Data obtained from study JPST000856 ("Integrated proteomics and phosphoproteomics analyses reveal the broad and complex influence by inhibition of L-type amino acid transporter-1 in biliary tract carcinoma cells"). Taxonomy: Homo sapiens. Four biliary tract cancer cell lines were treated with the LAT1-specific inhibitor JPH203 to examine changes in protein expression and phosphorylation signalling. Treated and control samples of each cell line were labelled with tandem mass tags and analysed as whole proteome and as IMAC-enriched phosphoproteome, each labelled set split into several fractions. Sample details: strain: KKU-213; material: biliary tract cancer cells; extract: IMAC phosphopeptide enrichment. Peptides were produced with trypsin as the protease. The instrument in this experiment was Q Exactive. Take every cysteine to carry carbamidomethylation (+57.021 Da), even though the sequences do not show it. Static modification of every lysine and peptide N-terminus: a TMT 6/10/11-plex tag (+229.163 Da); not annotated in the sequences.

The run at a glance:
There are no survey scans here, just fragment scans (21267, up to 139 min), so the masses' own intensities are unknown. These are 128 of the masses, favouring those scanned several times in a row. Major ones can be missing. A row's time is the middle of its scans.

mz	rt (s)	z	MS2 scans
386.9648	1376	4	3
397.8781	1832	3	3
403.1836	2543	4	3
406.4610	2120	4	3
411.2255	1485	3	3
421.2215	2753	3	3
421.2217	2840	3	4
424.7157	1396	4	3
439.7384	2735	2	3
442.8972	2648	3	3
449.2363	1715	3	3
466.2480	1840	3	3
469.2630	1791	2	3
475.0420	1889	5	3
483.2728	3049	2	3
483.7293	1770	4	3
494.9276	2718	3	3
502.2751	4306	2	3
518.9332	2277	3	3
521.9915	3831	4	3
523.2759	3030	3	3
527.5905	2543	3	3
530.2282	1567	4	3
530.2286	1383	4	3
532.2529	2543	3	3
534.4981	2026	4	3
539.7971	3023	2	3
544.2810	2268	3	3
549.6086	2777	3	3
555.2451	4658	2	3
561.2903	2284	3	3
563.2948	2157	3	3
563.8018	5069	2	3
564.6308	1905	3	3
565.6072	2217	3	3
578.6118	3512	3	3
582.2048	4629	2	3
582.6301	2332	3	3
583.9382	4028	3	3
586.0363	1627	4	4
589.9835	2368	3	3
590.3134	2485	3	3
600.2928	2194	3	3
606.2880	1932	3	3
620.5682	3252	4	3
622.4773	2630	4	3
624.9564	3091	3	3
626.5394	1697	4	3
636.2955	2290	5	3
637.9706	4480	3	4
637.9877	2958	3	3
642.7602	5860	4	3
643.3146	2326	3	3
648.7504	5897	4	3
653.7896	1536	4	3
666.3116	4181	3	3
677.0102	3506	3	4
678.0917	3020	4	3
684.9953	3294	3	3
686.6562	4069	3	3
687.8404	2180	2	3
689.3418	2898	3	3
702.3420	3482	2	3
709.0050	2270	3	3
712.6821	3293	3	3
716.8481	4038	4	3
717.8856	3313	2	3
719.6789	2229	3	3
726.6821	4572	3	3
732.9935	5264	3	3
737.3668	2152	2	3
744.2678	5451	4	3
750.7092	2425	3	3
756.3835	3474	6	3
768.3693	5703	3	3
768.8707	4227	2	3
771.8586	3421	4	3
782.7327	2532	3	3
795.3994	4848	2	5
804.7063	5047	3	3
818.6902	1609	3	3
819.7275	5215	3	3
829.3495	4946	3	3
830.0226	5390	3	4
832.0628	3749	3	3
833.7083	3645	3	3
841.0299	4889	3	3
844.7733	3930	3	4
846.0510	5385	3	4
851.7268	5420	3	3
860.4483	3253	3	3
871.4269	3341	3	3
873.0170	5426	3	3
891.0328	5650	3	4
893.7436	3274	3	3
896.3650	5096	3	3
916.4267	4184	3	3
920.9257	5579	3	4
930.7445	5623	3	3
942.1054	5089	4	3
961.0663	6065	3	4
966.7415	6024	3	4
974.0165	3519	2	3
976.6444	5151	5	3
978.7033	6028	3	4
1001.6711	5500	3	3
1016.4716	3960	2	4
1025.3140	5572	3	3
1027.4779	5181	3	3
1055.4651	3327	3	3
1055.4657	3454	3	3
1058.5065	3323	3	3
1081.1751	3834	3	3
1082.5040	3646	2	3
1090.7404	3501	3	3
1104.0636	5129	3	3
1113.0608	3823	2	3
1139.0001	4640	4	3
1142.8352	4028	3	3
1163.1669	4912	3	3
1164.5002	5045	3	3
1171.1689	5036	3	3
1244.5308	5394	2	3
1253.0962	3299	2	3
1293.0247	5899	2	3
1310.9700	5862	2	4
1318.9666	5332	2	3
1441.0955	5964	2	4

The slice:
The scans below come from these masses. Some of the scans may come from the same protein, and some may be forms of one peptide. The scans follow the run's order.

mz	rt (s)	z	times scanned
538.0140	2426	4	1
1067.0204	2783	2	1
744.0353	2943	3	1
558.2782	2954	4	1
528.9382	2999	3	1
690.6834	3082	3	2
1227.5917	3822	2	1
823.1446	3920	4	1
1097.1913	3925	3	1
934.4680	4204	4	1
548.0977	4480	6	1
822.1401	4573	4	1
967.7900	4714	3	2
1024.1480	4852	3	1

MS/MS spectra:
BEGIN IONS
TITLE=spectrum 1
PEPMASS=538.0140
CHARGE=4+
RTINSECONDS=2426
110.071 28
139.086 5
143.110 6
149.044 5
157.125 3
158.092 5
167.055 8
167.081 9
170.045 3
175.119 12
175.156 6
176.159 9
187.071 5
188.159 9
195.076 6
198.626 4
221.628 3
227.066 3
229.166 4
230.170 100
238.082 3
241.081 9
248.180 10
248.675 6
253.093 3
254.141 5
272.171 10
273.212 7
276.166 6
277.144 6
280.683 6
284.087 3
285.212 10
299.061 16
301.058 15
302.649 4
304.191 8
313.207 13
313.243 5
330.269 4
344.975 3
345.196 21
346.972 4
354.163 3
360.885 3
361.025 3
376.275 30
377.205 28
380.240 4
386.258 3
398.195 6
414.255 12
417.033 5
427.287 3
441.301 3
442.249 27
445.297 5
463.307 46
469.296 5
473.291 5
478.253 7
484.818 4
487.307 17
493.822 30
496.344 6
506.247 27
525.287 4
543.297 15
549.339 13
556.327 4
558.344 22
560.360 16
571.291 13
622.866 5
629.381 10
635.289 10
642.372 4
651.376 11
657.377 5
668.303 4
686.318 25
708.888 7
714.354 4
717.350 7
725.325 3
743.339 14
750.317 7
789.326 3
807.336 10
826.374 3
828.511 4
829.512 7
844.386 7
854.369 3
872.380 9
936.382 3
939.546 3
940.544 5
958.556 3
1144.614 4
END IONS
Peak assignments: 376.275 (y1 +K), 463.307 (y2 +S), 560.360 (y3 +P), 280.683 (y3^2), 377.205 (b1 +M(ox)), 506.247 (b2 +E), 635.289 (b3 +E), 750.317 (b4 +D), 807.336 (b5 +G), 936.382 (b6 +E), 445.297 (y2-H2O), 272.171 (y3-NH3^2), 629.381 (y4-H3PO4), 493.822 (y5-H3PO4^2), 558.344 (y6-H3PO4^2), 622.866 (y7-H3PO4^2), 651.376 (y8-H3PO4^2), 708.888 (y9-H3PO4^2), 442.249 (b2-CH4SO), 571.291 (b3-CH4SO), 686.318 (b4-CH4SO), 743.339 (b5-CH4SO), 789.326 (b5-H2O), 872.380 (b6-CH4SO), 478.253 (a2), 230.170 (whole tag)
Shortlist:
1. M(ox)EEDGEEKS(ph)PSK | 0.99
From: Interleukin enhancer-binding factor 3 (ILF3, Q12906)

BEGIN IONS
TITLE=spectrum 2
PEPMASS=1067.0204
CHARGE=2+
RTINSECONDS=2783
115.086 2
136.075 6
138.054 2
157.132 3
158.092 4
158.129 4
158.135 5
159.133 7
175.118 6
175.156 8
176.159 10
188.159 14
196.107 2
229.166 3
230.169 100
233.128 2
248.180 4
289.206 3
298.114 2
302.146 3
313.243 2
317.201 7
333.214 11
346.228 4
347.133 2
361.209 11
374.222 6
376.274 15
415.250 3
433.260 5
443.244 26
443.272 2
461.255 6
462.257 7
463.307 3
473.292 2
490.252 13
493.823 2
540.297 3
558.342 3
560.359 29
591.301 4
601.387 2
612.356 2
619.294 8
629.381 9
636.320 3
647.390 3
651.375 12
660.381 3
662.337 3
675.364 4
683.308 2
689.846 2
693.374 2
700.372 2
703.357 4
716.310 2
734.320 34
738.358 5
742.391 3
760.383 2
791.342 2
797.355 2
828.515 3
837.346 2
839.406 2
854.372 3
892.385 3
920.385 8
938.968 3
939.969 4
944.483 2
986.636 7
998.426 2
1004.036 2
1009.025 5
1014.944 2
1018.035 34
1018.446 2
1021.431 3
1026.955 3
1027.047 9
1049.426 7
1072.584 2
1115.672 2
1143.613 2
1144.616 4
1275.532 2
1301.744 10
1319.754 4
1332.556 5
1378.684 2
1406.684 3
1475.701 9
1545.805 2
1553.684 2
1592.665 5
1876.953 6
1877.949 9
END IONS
Relative to scan 1, this peptide measures about 16.00 Da lighter. Recurring here: that scan's y1, y2 and y3. Shifted by that mass: that scan's b1 to 361.209, b2 to 490.252, b3 to 619.294, b4 to 734.320, b5 to 791.342.
Peak assignments: 376.274 (y1 +K), 463.307 (y2 +S), 560.359 (y3 +P), 361.209 (b1 +M), 490.252 (b2 +E), 619.294 (b3 +E), 734.320 (b4 +D), 791.342 (b5 +G), 920.385 (b6 +E), 1049.426 (b7 +E), 1406.684 (b8 +K), 629.381 (y4-H3PO4), 986.636 (y5-H3PO4), 1115.672 (y6-H3PO4), 558.342 (y6-H3PO4^2), 1301.744 (y8-H3PO4), 651.375 (y8-H3PO4^2), 1545.805 (y10-H3PO4), 716.310 (b4-H2O), 1475.701 (b9-H3PO4), 738.358 (b9-H3PO4^2), 333.214 (a1), 462.257 (a2), 591.301 (a3), 892.385 (a6), 1021.431 (a7), 1378.684 (a8), 1018.035 (precursor-H3PO4^2), 230.169 (whole tag)
Shortlist:
1. MEEDGEEKS(ph)PSK | 0.99
From: Interleukin enhancer-binding factor 3 (ILF3, Q12906)

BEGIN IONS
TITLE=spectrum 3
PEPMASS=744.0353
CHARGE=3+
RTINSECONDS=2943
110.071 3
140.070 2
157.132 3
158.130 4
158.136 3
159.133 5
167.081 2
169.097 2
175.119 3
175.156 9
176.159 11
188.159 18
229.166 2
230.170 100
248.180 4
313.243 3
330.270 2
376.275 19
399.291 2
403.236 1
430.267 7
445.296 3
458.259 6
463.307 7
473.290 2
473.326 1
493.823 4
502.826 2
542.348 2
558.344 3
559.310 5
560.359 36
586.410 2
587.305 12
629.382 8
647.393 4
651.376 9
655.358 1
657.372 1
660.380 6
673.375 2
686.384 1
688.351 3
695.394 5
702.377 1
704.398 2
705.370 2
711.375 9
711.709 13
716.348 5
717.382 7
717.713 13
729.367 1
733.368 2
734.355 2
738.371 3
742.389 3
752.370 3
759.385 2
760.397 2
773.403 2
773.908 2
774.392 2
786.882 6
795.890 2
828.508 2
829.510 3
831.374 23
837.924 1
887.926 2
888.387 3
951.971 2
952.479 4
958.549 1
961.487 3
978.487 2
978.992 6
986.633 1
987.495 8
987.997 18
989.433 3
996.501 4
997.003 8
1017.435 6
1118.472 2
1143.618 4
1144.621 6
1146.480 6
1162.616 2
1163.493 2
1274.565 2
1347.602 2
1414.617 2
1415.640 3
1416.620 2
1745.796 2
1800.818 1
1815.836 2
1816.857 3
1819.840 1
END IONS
Relative to scan 2, the neutral mass is about 97.06 Da heavier. Shared peaks include that scan's y1, y2 and y3. Shifted by that mass: that scan's b1 to 458.259 (b2 here), b2 to 587.305 (b3 here), b3 to 716.348 (b4 here), b4 to 831.374 (b5 here), b5 to 888.387 (b6 here).
Peak assignments: 376.275 (y1 +K), 463.307 (y2 +S), 560.359 (y3 +P), 458.259 (b2 +PM), 587.305 (b3 +E), 716.348 (b4 +E), 831.374 (b5 +D), 888.387 (b6 +G), 1017.435 (b7 +E), 1146.480 (b8 +E), 752.370 (b9^2 +K), 445.296 (y2-H2O), 542.348 (y3-H2O), 629.382 (y4-H3PO4), 986.633 (y5-H3PO4), 493.823 (y5-H3PO4^2), 558.344 (y6-H3PO4^2), 651.376 (y8-H3PO4^2), 773.403 (y10-H3PO4^2), 837.924 (y11-H3PO4^2), 786.882 (b10-H3PO4^2), 430.267 (a2), 559.310 (a3), 688.351 (a4), 711.375 (precursor-H3PO4^3), 230.170 (whole tag), 711.709 (precursor-H3PO4^3 iso1), 773.908 (y10-H3PO4^2 iso1)
Shortlist:
1. PMEEDGEEKS(ph)PSK | 0.99
From: Interleukin enhancer-binding factor 3 (ILF3, Q12906)

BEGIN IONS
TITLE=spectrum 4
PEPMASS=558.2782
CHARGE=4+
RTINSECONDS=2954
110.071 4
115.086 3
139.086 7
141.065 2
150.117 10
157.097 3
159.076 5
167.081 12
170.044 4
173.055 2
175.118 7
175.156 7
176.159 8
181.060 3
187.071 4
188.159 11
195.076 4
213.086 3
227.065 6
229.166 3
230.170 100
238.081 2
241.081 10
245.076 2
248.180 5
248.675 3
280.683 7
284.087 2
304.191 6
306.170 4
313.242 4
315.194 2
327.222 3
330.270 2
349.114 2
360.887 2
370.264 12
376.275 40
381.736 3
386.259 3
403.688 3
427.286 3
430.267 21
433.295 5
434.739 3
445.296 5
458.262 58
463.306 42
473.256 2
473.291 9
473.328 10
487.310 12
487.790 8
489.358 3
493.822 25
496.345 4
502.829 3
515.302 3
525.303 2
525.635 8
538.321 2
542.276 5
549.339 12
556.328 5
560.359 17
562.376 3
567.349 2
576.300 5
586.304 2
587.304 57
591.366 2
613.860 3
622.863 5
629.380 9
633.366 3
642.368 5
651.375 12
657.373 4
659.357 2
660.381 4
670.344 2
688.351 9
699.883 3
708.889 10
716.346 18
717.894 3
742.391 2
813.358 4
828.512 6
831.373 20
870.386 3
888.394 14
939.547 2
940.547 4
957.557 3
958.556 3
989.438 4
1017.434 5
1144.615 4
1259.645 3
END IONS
Same neutral mass as scan 3, in a different charge state and at about the same time. Recurring here: that scan's b3, b4, b5, b6, b7, y1, y2 and y3.
Peak assignments: 376.275 (y1 +K), 463.306 (y2 +S), 560.359 (y3 +P), 280.683 (y3^2), 327.222 (b1 +P), 458.262 (b2 +M), 587.304 (b3 +E), 716.346 (b4 +E), 831.373 (b5 +D), 888.394 (b6 +G), 1017.434 (b7 +E), 445.296 (y2-H2O), 629.380 (y4-H3PO4), 315.194 (y4-H3PO4^2), 493.822 (y5-H3PO4^2), 622.863 (y7-H3PO4^2), 651.375 (y8-H3PO4^2), 708.889 (y9-H3PO4^2), 813.358 (b5-H2O), 870.386 (b6-H2O), 430.267 (a2), 688.351 (a4), 989.438 (a7), 159.076 (internal-GE-CO), 173.055 (internal-DG), 187.071 (internal-GE), 227.065 (internal-ED-H2O), 245.076 (internal-ED), 487.310 (internal-EK), 230.170 (whole tag)
Shortlist:
1. PMEEDGEEKS(ph)PSK | 0.99
From: Interleukin enhancer-binding factor 3 (ILF3, Q12906)

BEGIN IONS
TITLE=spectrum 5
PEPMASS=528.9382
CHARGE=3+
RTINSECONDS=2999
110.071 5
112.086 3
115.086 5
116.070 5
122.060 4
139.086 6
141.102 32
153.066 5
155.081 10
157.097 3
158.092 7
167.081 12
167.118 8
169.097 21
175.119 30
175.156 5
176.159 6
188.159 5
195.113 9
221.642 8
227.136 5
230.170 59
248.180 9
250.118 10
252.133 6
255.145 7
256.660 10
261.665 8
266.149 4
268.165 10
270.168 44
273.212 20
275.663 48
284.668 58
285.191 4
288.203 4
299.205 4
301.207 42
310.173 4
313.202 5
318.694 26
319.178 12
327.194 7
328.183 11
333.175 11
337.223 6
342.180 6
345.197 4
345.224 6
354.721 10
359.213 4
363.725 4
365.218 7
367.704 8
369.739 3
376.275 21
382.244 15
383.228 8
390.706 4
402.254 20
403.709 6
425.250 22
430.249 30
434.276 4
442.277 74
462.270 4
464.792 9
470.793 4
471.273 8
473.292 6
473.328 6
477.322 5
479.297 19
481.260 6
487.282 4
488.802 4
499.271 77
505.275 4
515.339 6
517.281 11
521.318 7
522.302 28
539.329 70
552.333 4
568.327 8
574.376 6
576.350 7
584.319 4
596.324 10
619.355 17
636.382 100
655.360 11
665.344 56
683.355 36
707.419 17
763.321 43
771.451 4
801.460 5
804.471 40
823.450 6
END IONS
Peak assignments: 175.119 (y1 +R), 288.203 (y2 +L), 345.224 (y3 +G), 442.277 (y4 +P), 221.642 (y4^2), 539.329 (y5 +P), 270.168 (y5^2), 636.382 (y6 +P), 318.694 (y6^2), 707.419 (y7 +A), 804.471 (y8 +P), 301.207 (b1 +A), 430.249 (b2 +E), 158.092 (y1-NH3), 425.250 (y4-NH3), 522.302 (y5-NH3), 619.355 (y6-NH3), 499.271 (b3-H3PO4), 596.324 (b4-H3PO4), 683.355 (b5-H3PO4), 763.321 (b5-H2O), 273.212 (a1), 402.254 (a2), 141.102 (internal-PA-CO), 155.081 (internal-PG), 167.118 (internal-PP-CO), 169.097 (internal-PA), 195.113 (internal-PP), 252.133 (internal-PPG), 266.149 (internal-PAP), 268.165 (internal-PGL), 365.218 (internal-PPGL), 462.270 (internal-PPPGL), 112.086 (R-NH3 immonium), 230.170 (whole tag)
Shortlist:
1. AES(ph)PSPAPPPGLR | 0.75
2. AESPS(ph)PAPPPGLR | 0.25
The peaks do not settle the modification site.
From: Spindlin interactor and repressor of chromatin-binding protein (SPINDOC, Q9BUA3)

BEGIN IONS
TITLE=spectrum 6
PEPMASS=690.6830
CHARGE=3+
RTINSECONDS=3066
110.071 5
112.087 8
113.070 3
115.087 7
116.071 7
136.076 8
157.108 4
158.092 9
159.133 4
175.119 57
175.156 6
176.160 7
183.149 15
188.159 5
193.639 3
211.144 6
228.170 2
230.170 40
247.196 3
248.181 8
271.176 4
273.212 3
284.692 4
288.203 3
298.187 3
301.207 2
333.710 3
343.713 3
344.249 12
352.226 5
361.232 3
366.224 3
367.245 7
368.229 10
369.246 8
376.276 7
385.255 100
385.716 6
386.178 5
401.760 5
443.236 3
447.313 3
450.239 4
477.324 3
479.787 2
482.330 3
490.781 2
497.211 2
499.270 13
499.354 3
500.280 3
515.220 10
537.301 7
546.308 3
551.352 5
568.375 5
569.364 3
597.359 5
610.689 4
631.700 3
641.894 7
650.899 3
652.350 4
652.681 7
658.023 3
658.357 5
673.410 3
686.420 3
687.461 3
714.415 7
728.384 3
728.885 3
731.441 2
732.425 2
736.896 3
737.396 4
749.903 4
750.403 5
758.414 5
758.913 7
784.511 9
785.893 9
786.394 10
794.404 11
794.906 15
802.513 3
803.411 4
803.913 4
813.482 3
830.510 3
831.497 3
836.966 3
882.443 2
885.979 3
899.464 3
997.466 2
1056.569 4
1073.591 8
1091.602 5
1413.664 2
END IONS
Peak assignments: 175.119 (y1 +R), 288.203 (y2 +I), 385.255 (y3 +P), 500.280 (y4 +D), 385.716 (y6^2 +NR), 899.464 (y7 +E), 450.239 (y7^2), 193.639 (b1^2 +R), 499.354 (b2 +I), 157.108 (y1-H2O), 158.092 (y1-NH3), 271.176 (y2-NH3), 367.245 (y3-H2O), 368.229 (y3-NH3), 882.443 (y7-NH3), 997.466 (y8-NH3), 482.330 (b2-NH3), 568.375 (b3-H3PO4), 284.692 (b3-H3PO4^2), 731.441 (b4-H3PO4), 366.224 (b4-H3PO4^2), 830.510 (b5-H3PO4), 479.787 (b6-H3PO4^2), 1073.591 (b7-H3PO4), 537.301 (b7-H3PO4^2), 736.896 (b10-H3PO4^2), 794.404 (b11-H3PO4^2), 658.023 (precursor-H3PO4^3), 183.149 (internal-PI-CO), 211.144 (internal-PI), 386.178 (internal-NRD), 515.220 (internal-DENR), 112.087 (R-NH3 immonium), 136.076 (Y immonium), 230.170 (whole tag), 658.357 (precursor-H3PO4^3 iso1), 737.396 (b10-H3PO4^2 iso1), 794.906 (b11-H3PO4^2 iso1)
Shortlist:
1. RIS(ph)YVQDENRDPIR | 0.99
From: Inner centromere protein (INCENP, Q9NQS7)

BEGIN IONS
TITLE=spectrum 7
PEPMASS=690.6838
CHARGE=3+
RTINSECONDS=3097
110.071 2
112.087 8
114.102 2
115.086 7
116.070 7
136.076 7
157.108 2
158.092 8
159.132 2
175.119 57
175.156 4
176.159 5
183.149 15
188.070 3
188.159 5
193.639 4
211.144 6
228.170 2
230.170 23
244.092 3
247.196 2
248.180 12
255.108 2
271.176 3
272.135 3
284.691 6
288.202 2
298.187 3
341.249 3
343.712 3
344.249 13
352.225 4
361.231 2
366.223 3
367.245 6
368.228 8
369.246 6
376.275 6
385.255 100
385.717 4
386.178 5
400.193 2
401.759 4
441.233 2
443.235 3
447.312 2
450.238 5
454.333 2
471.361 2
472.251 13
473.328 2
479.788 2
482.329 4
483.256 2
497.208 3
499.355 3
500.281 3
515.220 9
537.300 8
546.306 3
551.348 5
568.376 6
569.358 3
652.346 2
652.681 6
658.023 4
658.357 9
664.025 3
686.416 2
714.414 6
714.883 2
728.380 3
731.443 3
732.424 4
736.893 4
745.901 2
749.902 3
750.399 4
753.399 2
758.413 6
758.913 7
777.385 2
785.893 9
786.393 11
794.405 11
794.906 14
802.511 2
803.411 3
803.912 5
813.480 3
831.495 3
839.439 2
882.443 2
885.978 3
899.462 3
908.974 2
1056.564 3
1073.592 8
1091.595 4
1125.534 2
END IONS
Same precursor as scan 6. Recurring here: that scan's b2, y1, y2, y3, y4, y6^2, y7 and y7^2.
Peak assignments: 175.119 (y1 +R), 288.202 (y2 +I), 385.255 (y3 +P), 500.281 (y4 +D), 385.717 (y6^2 +NR), 899.462 (y7 +E), 450.238 (y7^2), 193.639 (b1^2 +R), 499.355 (b2 +I), 157.108 (y1-H2O), 158.092 (y1-NH3), 271.176 (y2-NH3), 367.245 (y3-H2O), 368.228 (y3-NH3), 483.256 (y4-NH3), 753.399 (y6-NH3), 882.443 (y7-NH3), 441.233 (y7-H2O^2), 1125.534 (y9-NH3), 482.329 (b2-NH3), 568.376 (b3-H3PO4), 284.691 (b3-H3PO4^2), 731.443 (b4-H3PO4), 366.223 (b4-H3PO4^2), 479.788 (b6-H3PO4^2), 1073.592 (b7-H3PO4), 537.300 (b7-H3PO4^2), 736.893 (b10-H3PO4^2), 794.405 (b11-H3PO4^2), 471.361 (a2), 658.023 (precursor-H3PO4^3), 183.149 (internal-PI-CO), 211.144 (internal-PI), 244.092 (internal-QD), 272.135 (internal-RD), 386.178 (internal-NRD), 400.193 (internal-ENR), 515.220 (internal-DENR), 112.087 (R-NH3 immonium), 136.076 (Y immonium), 230.170 (whole tag), 794.906 (b11-H3PO4^2 iso1)
Shortlist:
1. RIS(ph)YVQDENRDPIR | 0.99
From: Inner centromere protein (INCENP, Q9NQS7)

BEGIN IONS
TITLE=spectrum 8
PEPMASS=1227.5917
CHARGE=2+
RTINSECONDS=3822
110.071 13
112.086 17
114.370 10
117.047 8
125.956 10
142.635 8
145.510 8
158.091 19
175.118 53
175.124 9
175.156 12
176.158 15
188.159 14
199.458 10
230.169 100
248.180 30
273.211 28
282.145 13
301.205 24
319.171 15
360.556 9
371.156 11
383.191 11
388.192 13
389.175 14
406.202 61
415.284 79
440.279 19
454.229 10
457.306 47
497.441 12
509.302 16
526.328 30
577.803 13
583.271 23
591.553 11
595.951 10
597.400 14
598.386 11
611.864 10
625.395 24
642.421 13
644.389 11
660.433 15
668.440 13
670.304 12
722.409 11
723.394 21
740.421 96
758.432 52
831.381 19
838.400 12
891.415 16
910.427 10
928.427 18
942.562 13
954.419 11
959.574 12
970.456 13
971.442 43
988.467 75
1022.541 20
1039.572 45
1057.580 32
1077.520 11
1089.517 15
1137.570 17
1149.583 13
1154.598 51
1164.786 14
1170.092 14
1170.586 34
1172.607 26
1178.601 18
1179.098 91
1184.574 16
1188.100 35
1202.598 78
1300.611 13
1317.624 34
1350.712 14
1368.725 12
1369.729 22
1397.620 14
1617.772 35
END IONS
Peak assignments: 175.118 (y1 +R), 319.171 (y3 +GS), 406.202 (y4 +S), 891.415 (y9), 988.467 (y10 +P), 1089.517 (y11 +T), 1202.598 (y12 +L), 1317.624 (y13 +D), 301.205 (b1 +A), 457.306 (b2 +R), 838.400 (b5 +S(ph)VD), 158.091 (y1-NH3), 388.192 (y4-H2O), 389.175 (y4-NH3), 970.456 (y10-H2O), 971.442 (y10-NH3), 1184.574 (y12-H2O), 1300.611 (y13-NH3), 440.279 (b2-NH3), 526.328 (b3-H3PO4), 625.395 (b4-H3PO4), 740.421 (b5-H3PO4), 1039.572 (b8-H3PO4), 1154.598 (b9-H3PO4), 1368.725 (b11-H3PO4), 273.211 (a1), 1178.601 (precursor-H3PO4^2), 282.145 (internal-PPS), 383.191 (internal-TPPS), 454.229 (internal-PPSTA), 583.271 (internal-PPSTAE), 112.086 (R-NH3 immonium), 230.169 (whole tag)
Shortlist:
1. ARS(ph)VDALDDLTPPSTAESGSR | 0.99
From: Lipolysis-stimulated lipoprotein receptor (LSR, Q86X29)

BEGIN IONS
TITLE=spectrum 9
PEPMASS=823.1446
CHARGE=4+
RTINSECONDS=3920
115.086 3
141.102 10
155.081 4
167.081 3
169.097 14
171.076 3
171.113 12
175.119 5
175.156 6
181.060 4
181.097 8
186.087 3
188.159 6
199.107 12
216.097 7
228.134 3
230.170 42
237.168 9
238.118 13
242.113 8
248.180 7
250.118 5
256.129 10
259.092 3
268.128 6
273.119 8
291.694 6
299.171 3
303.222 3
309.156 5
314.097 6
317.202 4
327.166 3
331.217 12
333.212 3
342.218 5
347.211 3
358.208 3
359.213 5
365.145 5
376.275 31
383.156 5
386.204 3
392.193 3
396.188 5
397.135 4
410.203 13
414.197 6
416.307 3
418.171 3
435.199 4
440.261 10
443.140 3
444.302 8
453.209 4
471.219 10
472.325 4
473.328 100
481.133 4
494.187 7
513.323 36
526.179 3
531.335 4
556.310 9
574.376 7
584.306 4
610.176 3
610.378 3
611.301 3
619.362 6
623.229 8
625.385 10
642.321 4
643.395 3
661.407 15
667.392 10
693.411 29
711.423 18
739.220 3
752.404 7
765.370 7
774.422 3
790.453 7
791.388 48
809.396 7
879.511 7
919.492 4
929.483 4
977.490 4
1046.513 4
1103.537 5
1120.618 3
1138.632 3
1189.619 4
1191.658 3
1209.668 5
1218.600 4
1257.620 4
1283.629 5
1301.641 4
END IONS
Peak assignments: 376.275 (y1 +K), 473.328 (y2 +P), 237.168 (y2^2), 574.376 (y3 +T), 661.407 (y4 +S), 790.453 (y5 +E), 919.492 (y6 +E), 331.217 (b1 +T), 444.302 (b2 +L), 611.301 (b3 +S(ph)), 809.396 (b5 +PT), 977.490 (b7 +PA), 643.395 (y4-H2O), 1103.537 (y8-H3PO4), 1301.641 (y10-H3PO4), 513.323 (b3-H3PO4), 610.378 (b4-H3PO4), 711.423 (b5-H3PO4), 791.388 (b5-H2O), 879.511 (b7-H3PO4), 1046.513 (b8-H2O), 1138.632 (b10-H3PO4), 1218.600 (b10-H2O), 1209.668 (b11-H3PO4), 303.222 (a1), 416.307 (a2), 141.102 (internal-PA-CO), 169.097 (internal-PA), 171.113 (internal-GI), 181.097 (internal-PT-H2O), 186.087 (internal-QG), 199.107 (internal-PT), 216.097 (internal-SQ), 238.118 (internal-PAS-H2O), 256.129 (internal-PAS), 259.092 (internal-EE), 273.119 (internal-SQG), 299.171 (internal-QGI), 327.166 (internal-PASA), 386.204 (internal-SQGI), 414.197 (internal-PTSQ), 471.219 (internal-PTSQG), 481.133 (internal-PTS(ph)D), 584.306 (internal-PTSQGI), 610.176 (internal-PTS(ph)DE), 739.220 (internal-PTS(ph)DEE), 230.170 (whole tag)
Shortlist:
1. TLS(ph)PTPASATAPTSQGIPTS(ph)DEESTPK | 0.55
2. TLS(ph)PTPASATAPTS(ph)QGIPTSDEESTPK | 0.15
3. TLS(ph)PTPASATAPT(ph)SQGIPTSDEESTPK | 0.15
4. TLS(ph)PTPASATAPTSQGIPT(ph)SDEESTPK | 0.10
The peaks do not settle the modification site.
From: Inner centromere protein (INCENP, Q9NQS7)

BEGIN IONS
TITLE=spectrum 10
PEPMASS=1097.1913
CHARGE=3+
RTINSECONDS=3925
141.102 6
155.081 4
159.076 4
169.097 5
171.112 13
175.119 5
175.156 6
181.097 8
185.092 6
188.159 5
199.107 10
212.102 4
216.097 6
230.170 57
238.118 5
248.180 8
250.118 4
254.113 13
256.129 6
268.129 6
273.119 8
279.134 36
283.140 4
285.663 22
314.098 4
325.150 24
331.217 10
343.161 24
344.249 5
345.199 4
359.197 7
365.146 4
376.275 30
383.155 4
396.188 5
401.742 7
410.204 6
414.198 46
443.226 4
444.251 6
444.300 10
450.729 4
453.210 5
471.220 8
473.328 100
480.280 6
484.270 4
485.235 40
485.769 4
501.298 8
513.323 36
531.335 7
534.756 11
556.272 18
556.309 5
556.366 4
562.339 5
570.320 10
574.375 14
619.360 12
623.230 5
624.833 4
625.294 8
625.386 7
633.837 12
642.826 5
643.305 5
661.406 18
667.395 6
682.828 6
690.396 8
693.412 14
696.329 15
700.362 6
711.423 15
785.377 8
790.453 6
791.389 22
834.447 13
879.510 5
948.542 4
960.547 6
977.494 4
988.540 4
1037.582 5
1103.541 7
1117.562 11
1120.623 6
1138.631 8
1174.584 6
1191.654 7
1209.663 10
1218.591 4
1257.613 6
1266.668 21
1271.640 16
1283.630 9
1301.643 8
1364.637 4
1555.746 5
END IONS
Peak assignments: 376.275 (y1 +K), 473.328 (y2 +P), 574.375 (y3 +T), 661.406 (y4 +S), 790.453 (y5 +E), 331.217 (b1 +T), 444.300 (b2 +L), 977.494 (b7), 556.366 (y3-H2O), 1103.541 (y8-H3PO4), 1301.643 (y10-H3PO4), 513.323 (b3-H3PO4), 711.423 (b5-H3PO4), 791.389 (b5-H2O), 879.510 (b7-H3PO4), 1037.582 (b9-H3PO4), 1138.631 (b10-H3PO4), 1218.591 (b10-H2O), 1209.663 (b11-H3PO4), 238.118 (internal-PAS-H2O), 256.129 (internal-PAS), 273.119 (internal-SQG), 414.198 (internal-PTSQ), 471.220 (internal-PTSQG), 230.170 (whole tag)
Shortlist:
1. TLS(ph)PTPASATAPTSQGIPTS(ph)DEESTPK | 0.35
2. TLSPT(ph)PASATAPTSQGIPTS(ph)DEESTPK | 0.35
3. TLS(ph)PTPASATAPTS(ph)QGIPTSDEESTPK | 0.05
4. TLS(ph)PTPASATAPTSQGIPT(ph)SDEESTPK | 0.05
5. something unlisted | 0.20
The peaks do not settle the modification site.
From: Inner centromere protein (INCENP, Q9NQS7), if the peptide is right

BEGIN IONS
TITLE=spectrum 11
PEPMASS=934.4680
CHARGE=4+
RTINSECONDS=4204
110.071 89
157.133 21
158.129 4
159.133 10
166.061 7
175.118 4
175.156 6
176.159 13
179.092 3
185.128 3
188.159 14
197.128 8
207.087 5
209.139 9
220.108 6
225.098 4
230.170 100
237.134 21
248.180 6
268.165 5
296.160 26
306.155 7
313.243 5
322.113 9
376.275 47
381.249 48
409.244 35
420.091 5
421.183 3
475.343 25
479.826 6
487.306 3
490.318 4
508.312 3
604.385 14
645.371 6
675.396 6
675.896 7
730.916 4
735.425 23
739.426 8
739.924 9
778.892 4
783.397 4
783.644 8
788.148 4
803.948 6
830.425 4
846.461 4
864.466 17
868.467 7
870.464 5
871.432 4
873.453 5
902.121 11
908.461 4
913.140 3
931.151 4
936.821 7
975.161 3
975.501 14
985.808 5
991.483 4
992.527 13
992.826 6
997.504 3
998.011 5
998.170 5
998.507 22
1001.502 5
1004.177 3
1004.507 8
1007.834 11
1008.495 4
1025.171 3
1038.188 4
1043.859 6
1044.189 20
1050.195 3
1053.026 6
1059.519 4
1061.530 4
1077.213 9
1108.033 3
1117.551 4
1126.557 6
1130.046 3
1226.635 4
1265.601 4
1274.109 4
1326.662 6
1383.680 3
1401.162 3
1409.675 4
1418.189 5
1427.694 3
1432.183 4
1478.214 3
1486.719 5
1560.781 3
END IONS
Peak assignments: -
Shortlist: no confident match

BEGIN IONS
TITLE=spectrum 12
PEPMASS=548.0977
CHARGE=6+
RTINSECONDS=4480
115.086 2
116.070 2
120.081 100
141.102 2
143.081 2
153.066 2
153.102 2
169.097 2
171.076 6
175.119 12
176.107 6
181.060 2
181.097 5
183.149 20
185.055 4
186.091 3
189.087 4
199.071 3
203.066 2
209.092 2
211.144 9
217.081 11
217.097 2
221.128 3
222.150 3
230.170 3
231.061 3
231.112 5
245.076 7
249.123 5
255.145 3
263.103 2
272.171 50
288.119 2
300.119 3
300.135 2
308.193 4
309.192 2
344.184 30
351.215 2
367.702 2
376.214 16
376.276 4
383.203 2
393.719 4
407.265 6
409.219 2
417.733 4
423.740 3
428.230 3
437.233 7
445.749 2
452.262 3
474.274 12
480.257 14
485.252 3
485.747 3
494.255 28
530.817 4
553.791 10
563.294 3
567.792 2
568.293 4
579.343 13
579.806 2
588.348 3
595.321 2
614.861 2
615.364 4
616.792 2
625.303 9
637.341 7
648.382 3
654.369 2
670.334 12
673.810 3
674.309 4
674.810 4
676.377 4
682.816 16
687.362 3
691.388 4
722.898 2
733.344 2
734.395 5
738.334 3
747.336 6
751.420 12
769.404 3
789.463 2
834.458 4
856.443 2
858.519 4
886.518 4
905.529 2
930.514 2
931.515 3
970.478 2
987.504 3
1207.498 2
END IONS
Peak assignments: 175.119 (y1 +R), 272.171 (y2 +P), 654.369 (y5 +PRE), 751.420 (y6 +P), 376.214 (y6^2), 579.806 (y9^2 +ILT(ph)), 222.150 (b2^2 +GR), 687.362 (b4 +ED), 344.184 (b4^2), 393.719 (b5^2 +V), 437.233 (b6^2 +S), 987.504 (b7 +N), 494.255 (b7^2), 567.792 (b8^2 +F), 625.303 (b9^2 +D), 682.816 (b10^2 +D), 747.336 (b11^2 +E), 255.145 (y2-NH3), 383.203 (y3-H2O), 637.341 (y5-NH3), 734.395 (y6-NH3), 367.702 (y6-NH3^2), 834.458 (y7-H3PO4), 417.733 (y7-H3PO4^2), 474.274 (y8-H3PO4^2), 530.817 (y9-H3PO4^2), 579.343 (y10-H3PO4^2), 614.861 (y11-H3PO4^2), 722.898 (y13-H3PO4^2), 670.334 (b4-NH3), 769.404 (b5-NH3), 856.443 (b6-NH3), 428.230 (b6-H2O^2), 970.478 (b7-NH3), 485.252 (b7-H2O^2), 485.747 (b7-NH3^2), 616.792 (b9-NH3^2), 673.810 (b10-H2O^2), 674.309 (b10-NH3^2), 738.334 (b11-H2O^2), 141.102 (internal-AP-CO), 169.097 (internal-AP), 171.076 (internal-TS-H2O), 183.149 (internal-PI-CO), 189.087 (internal-TS), 199.071 (internal-SE-H2O), 203.066 (internal-DD-CO), 211.144 (internal-PI), 217.081 (internal-SE), 221.128 (internal-FT-CO), 231.061 (internal-DD), 231.112 (internal-FT-H2O), 245.076 (internal-ED), 249.123 (internal-FT), 263.103 (internal-FD), 288.119 (internal-SEA), 351.215 (internal-PPR), 480.257 (internal-PPRE), 120.081 (F immonium), 230.170 (whole tag), 674.810 (b10-NH3^2 iso1)
Shortlist:
1. GREDVSNFDDEFTSEAPILT(ph)PPREPR | 0.99
From: Serine/threonine-protein kinase N2 (PKN2, Q16513)

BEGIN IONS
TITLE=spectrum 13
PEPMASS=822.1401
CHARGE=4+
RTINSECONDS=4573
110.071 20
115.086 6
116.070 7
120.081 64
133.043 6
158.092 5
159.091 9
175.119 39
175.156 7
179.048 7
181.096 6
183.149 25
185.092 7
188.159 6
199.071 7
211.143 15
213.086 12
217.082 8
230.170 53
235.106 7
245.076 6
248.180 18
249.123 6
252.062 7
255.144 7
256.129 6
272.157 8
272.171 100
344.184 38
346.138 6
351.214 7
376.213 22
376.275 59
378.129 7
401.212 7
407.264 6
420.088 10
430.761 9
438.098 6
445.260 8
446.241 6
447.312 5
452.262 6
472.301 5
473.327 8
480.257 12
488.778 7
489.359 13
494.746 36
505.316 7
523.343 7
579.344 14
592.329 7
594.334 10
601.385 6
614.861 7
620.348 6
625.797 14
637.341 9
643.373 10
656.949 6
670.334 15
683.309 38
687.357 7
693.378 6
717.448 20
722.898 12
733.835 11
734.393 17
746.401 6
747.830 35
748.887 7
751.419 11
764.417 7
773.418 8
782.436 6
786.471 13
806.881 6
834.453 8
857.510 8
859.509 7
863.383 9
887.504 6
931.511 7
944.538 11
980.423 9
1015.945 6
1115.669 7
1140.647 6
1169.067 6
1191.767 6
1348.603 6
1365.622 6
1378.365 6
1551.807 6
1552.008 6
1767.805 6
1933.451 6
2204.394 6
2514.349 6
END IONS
Peak assignments: 175.119 (y1 +R), 272.171 (y2 +P), 401.212 (y3 +E), 751.419 (y6 +PPR), 376.213 (y6^2), 687.357 (b4), 344.184 (b4^2), 158.092 (y1-NH3), 255.144 (y2-NH3), 637.341 (y5-NH3), 734.393 (y6-NH3), 834.453 (y7-H3PO4), 579.344 (y10-H3PO4^2), 614.861 (y11-H3PO4^2), 722.898 (y13-H3PO4^2), 773.418 (y14-H3PO4^2), 670.334 (b4-NH3), 351.214 (internal-PPR), 378.129 (internal-FDD), 480.257 (internal-PPRE), 120.081 (F immonium), 230.170 (whole tag)
Shortlist:
1. GREDVSNFDDEFTSEAPILT(ph)PPREPR picked at isotope +2 | 0.90
From: Serine/threonine-protein kinase N2 (PKN2, Q16513)

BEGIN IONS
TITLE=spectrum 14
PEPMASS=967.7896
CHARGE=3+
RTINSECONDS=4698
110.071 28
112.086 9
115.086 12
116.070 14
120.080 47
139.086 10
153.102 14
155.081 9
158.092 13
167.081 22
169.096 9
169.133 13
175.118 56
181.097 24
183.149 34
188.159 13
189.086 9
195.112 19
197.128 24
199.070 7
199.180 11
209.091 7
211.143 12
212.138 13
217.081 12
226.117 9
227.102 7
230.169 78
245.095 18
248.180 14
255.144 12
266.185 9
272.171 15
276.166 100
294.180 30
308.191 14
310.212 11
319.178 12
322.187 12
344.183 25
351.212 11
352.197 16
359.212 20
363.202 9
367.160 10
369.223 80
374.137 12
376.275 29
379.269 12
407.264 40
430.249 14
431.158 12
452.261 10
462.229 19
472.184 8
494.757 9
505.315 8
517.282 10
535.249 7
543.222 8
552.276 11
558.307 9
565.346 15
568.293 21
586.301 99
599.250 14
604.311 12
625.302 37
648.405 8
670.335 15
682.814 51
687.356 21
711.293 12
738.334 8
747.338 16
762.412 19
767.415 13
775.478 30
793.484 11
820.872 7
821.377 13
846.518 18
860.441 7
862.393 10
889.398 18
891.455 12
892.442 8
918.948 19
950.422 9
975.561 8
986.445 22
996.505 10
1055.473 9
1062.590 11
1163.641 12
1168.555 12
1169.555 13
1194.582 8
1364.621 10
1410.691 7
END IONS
Against scan 12, this peptide measures about 382.20 Da lighter. The peaks in common include that scan's b4, b4^2, b9^2, b10^2, b11^2, y1 and y2. Shifted by that mass: that scan's y6 to 369.223 (y3 here).
Peak assignments: 175.118 (y1 +R), 272.171 (y2 +P), 369.223 (y3 +P), 687.356 (b4), 344.183 (b4^2), 625.302 (b9^2), 1364.621 (b10 +D), 682.814 (b10^2), 747.338 (b11^2 +E), 820.872 (b12^2 +F), 158.092 (y1-NH3), 255.144 (y2-NH3), 351.212 (y3-H2O), 352.197 (y3-NH3), 452.261 (y4-H3PO4), 565.346 (y5-H3PO4), 775.478 (y7-H3PO4), 846.518 (y8-H3PO4), 975.561 (y9-H3PO4), 1062.590 (y10-H3PO4), 1163.641 (y11-H3PO4), 670.335 (b4-NH3), 738.334 (b11-H2O^2), 862.393 (b13-H2O^2), 112.086 (R-NH3 immonium), 120.080 (F immonium), 230.169 (whole tag), 821.377 (b12^2 iso1)
Shortlist:
1. GREDVSNFDDEFTSEAPILT(ph)PPR | 0.99
From: Serine/threonine-protein kinase N2 (PKN2, Q16513)

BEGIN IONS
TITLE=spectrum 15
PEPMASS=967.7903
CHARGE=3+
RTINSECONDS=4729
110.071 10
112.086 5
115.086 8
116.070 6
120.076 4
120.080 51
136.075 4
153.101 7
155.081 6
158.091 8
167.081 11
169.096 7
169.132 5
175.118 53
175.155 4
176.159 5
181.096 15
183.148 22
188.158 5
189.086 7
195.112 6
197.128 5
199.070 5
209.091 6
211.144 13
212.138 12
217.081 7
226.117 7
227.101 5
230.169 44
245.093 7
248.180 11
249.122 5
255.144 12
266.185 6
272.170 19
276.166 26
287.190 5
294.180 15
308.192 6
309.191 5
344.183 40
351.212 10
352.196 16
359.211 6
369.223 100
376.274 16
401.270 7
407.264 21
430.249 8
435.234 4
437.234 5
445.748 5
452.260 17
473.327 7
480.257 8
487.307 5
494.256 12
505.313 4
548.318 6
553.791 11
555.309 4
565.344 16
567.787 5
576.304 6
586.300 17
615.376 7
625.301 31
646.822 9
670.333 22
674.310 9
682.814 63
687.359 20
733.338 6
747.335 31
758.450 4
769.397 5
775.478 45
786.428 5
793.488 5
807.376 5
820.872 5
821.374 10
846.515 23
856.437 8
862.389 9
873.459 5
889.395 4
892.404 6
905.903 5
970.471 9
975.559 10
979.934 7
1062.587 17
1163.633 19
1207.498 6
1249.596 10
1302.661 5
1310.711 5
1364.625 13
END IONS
The same precursor as scan 14. Shared peaks include scan 14's b9^2, b10, b10^2, b11^2, b12^2, y1, y2 and y3.
Peak assignments: 175.118 (y1 +R), 272.170 (y2 +P), 369.223 (y3 +P), 287.190 (b1 +G), 687.359 (b4 +RED), 344.183 (b4^2), 786.428 (b5 +V), 873.459 (b6 +S), 437.234 (b6^2), 494.256 (b7^2 +N), 567.787 (b8^2 +F), 1249.596 (b9 +D), 625.301 (b9^2), 1364.625 (b10 +D), 682.814 (b10^2), 747.335 (b11^2 +E), 820.872 (b12^2 +F), 158.091 (y1-NH3), 255.144 (y2-NH3), 351.212 (y3-H2O), 352.196 (y3-NH3), 452.260 (y4-H3PO4), 565.344 (y5-H3PO4), 775.478 (y7-H3PO4), 846.515 (y8-H3PO4), 975.559 (y9-H3PO4), 1062.587 (y10-H3PO4), 1163.633 (y11-H3PO4), 1310.711 (y12-H3PO4), 555.309 (b3-NH3), 670.333 (b4-NH3), 769.397 (b5-NH3), 856.437 (b6-NH3), 970.471 (b7-NH3), 862.389 (b13-H2O^2), 905.903 (b14-H2O^2), 169.096 (internal-AP), 183.148 (internal-PI-CO), 189.086 (internal-TS), 195.112 (internal-PP), 199.070 (internal-SE-H2O), 211.144 (internal-PI), 217.081 (internal-SE), 249.122 (internal-FT), 112.086 (R-NH3 immonium), 120.080 (F immonium), 230.169 (whole tag), 821.374 (b12^2 iso1)
Shortlist:
1. GREDVSNFDDEFTSEAPILT(ph)PPR | 0.99
From: Serine/threonine-protein kinase N2 (PKN2, Q16513)

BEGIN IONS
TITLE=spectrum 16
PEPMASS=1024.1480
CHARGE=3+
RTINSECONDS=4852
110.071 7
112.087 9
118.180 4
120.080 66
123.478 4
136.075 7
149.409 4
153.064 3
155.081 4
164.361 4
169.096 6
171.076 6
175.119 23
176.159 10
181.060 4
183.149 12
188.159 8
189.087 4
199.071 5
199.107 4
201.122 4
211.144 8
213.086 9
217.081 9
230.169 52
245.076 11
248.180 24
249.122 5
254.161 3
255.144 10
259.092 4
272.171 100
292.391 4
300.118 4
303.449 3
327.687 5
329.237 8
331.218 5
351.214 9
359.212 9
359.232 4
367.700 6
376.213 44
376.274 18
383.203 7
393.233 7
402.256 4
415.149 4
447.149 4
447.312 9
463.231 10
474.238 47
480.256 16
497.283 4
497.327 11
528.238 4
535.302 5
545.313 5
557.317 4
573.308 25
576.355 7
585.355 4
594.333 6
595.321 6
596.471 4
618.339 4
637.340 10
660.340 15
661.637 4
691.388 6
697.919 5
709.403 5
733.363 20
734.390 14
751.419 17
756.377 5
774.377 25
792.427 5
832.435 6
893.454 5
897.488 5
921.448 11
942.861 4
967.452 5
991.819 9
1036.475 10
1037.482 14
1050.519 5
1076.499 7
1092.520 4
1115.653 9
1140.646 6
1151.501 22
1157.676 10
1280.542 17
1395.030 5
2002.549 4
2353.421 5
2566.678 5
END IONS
Relative to scan 12, this peptide measures about 213.12 Da lighter. The peaks in common include scan 12's y1, y2, y6 and y6^2. Shifted by that mass: that scan's b4 to 474.238 (b2 here), b7 to 774.377 (b5 here).
Peak assignments: 175.119 (y1 +R), 272.171 (y2 +P), 557.317 (y4 +RE), 327.687 (y5^2 +P), 751.419 (y6 +P), 376.213 (y6^2), 359.212 (b1 +E), 474.238 (b2 +D), 573.308 (b3 +V), 660.340 (b4 +S), 774.377 (b5 +N), 921.448 (b6 +F), 1036.475 (b7 +D), 1151.501 (b8 +D), 1280.542 (b9 +E), 254.161 (y2-H2O), 255.144 (y2-NH3), 383.203 (y3-H2O), 637.340 (y5-NH3), 734.390 (y6-NH3), 367.700 (y6-NH3^2), 1157.676 (y10-H3PO4), 756.377 (b5-H2O), 331.218 (a1), 545.313 (a3), 893.454 (a6), 169.096 (internal-AP), 171.076 (internal-TS-H2O), 183.149 (internal-PI-CO), 189.087 (internal-TS), 199.071 (internal-SE-H2O), 211.144 (internal-PI), 217.081 (internal-SE), 245.076 (internal-DE), 249.122 (internal-FT), 351.214 (internal-PPR), 480.256 (internal-PPRE), 112.087 (R-NH3 immonium), 120.080 (F immonium), 230.169 (whole tag)
Shortlist:
1. EDVSNFDDEFTSEAPILT(ph)PPREPR | 0.95
From: Serine/threonine-protein kinase N2 (PKN2, Q16513)

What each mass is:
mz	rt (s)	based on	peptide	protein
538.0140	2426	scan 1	M(ox)EEDGEEKS(ph)PSK	ILF3
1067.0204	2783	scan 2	MEEDGEEKS(ph)PSK	ILF3
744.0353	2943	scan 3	PMEEDGEEKS(ph)PSK	ILF3
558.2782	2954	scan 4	PMEEDGEEKS(ph)PSK	ILF3
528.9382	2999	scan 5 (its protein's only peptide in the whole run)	AES(ph)PSPAPPPGLR (site uncertain)	SPINDOC (rests on one peptide)
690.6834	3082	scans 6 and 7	RIS(ph)YVQDENRDPIR	INCENP
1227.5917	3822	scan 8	ARS(ph)VDALDDLTPPSTAESGSR	LSR
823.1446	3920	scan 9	TLS(ph)PTPASATAPTSQGIPTS(ph)DEESTPK (site uncertain)	INCENP
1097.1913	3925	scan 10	TLS(ph)PTPASATAPTSQGIPTS(ph)DEESTPK (only a guess)	INCENP, if the peptide is right
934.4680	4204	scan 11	unlabelled	-
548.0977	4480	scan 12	GREDVSNFDDEFTSEAPILT(ph)PPREPR	PKN2
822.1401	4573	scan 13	GREDVSNFDDEFTSEAPILT(ph)PPREPR picked at isotope +2	PKN2
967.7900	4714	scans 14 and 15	GREDVSNFDDEFTSEAPILT(ph)PPR	PKN2
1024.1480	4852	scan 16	EDVSNFDDEFTSEAPILT(ph)PPREPR	PKN2

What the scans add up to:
- Scans 1, 2, 3 and 4: 2 peptides of Interleukin enhancer-binding factor 3 (ILF3, Q12906). These scans cover residues 373-385 of its 894 residues.
- Scans 6, 7 and 9: 2 peptides of Inner centromere protein (INCENP, Q9NQS7). These scans cover residues 70-83 and 195-221 of its 918 residues. Scan 10 may belong here too.
- Scans 12, 13, 14, 15 and 16: 3 peptides of Serine/threonine-protein kinase N2 (PKN2, Q16513). These scans cover residues 939-964 of its 984 residues.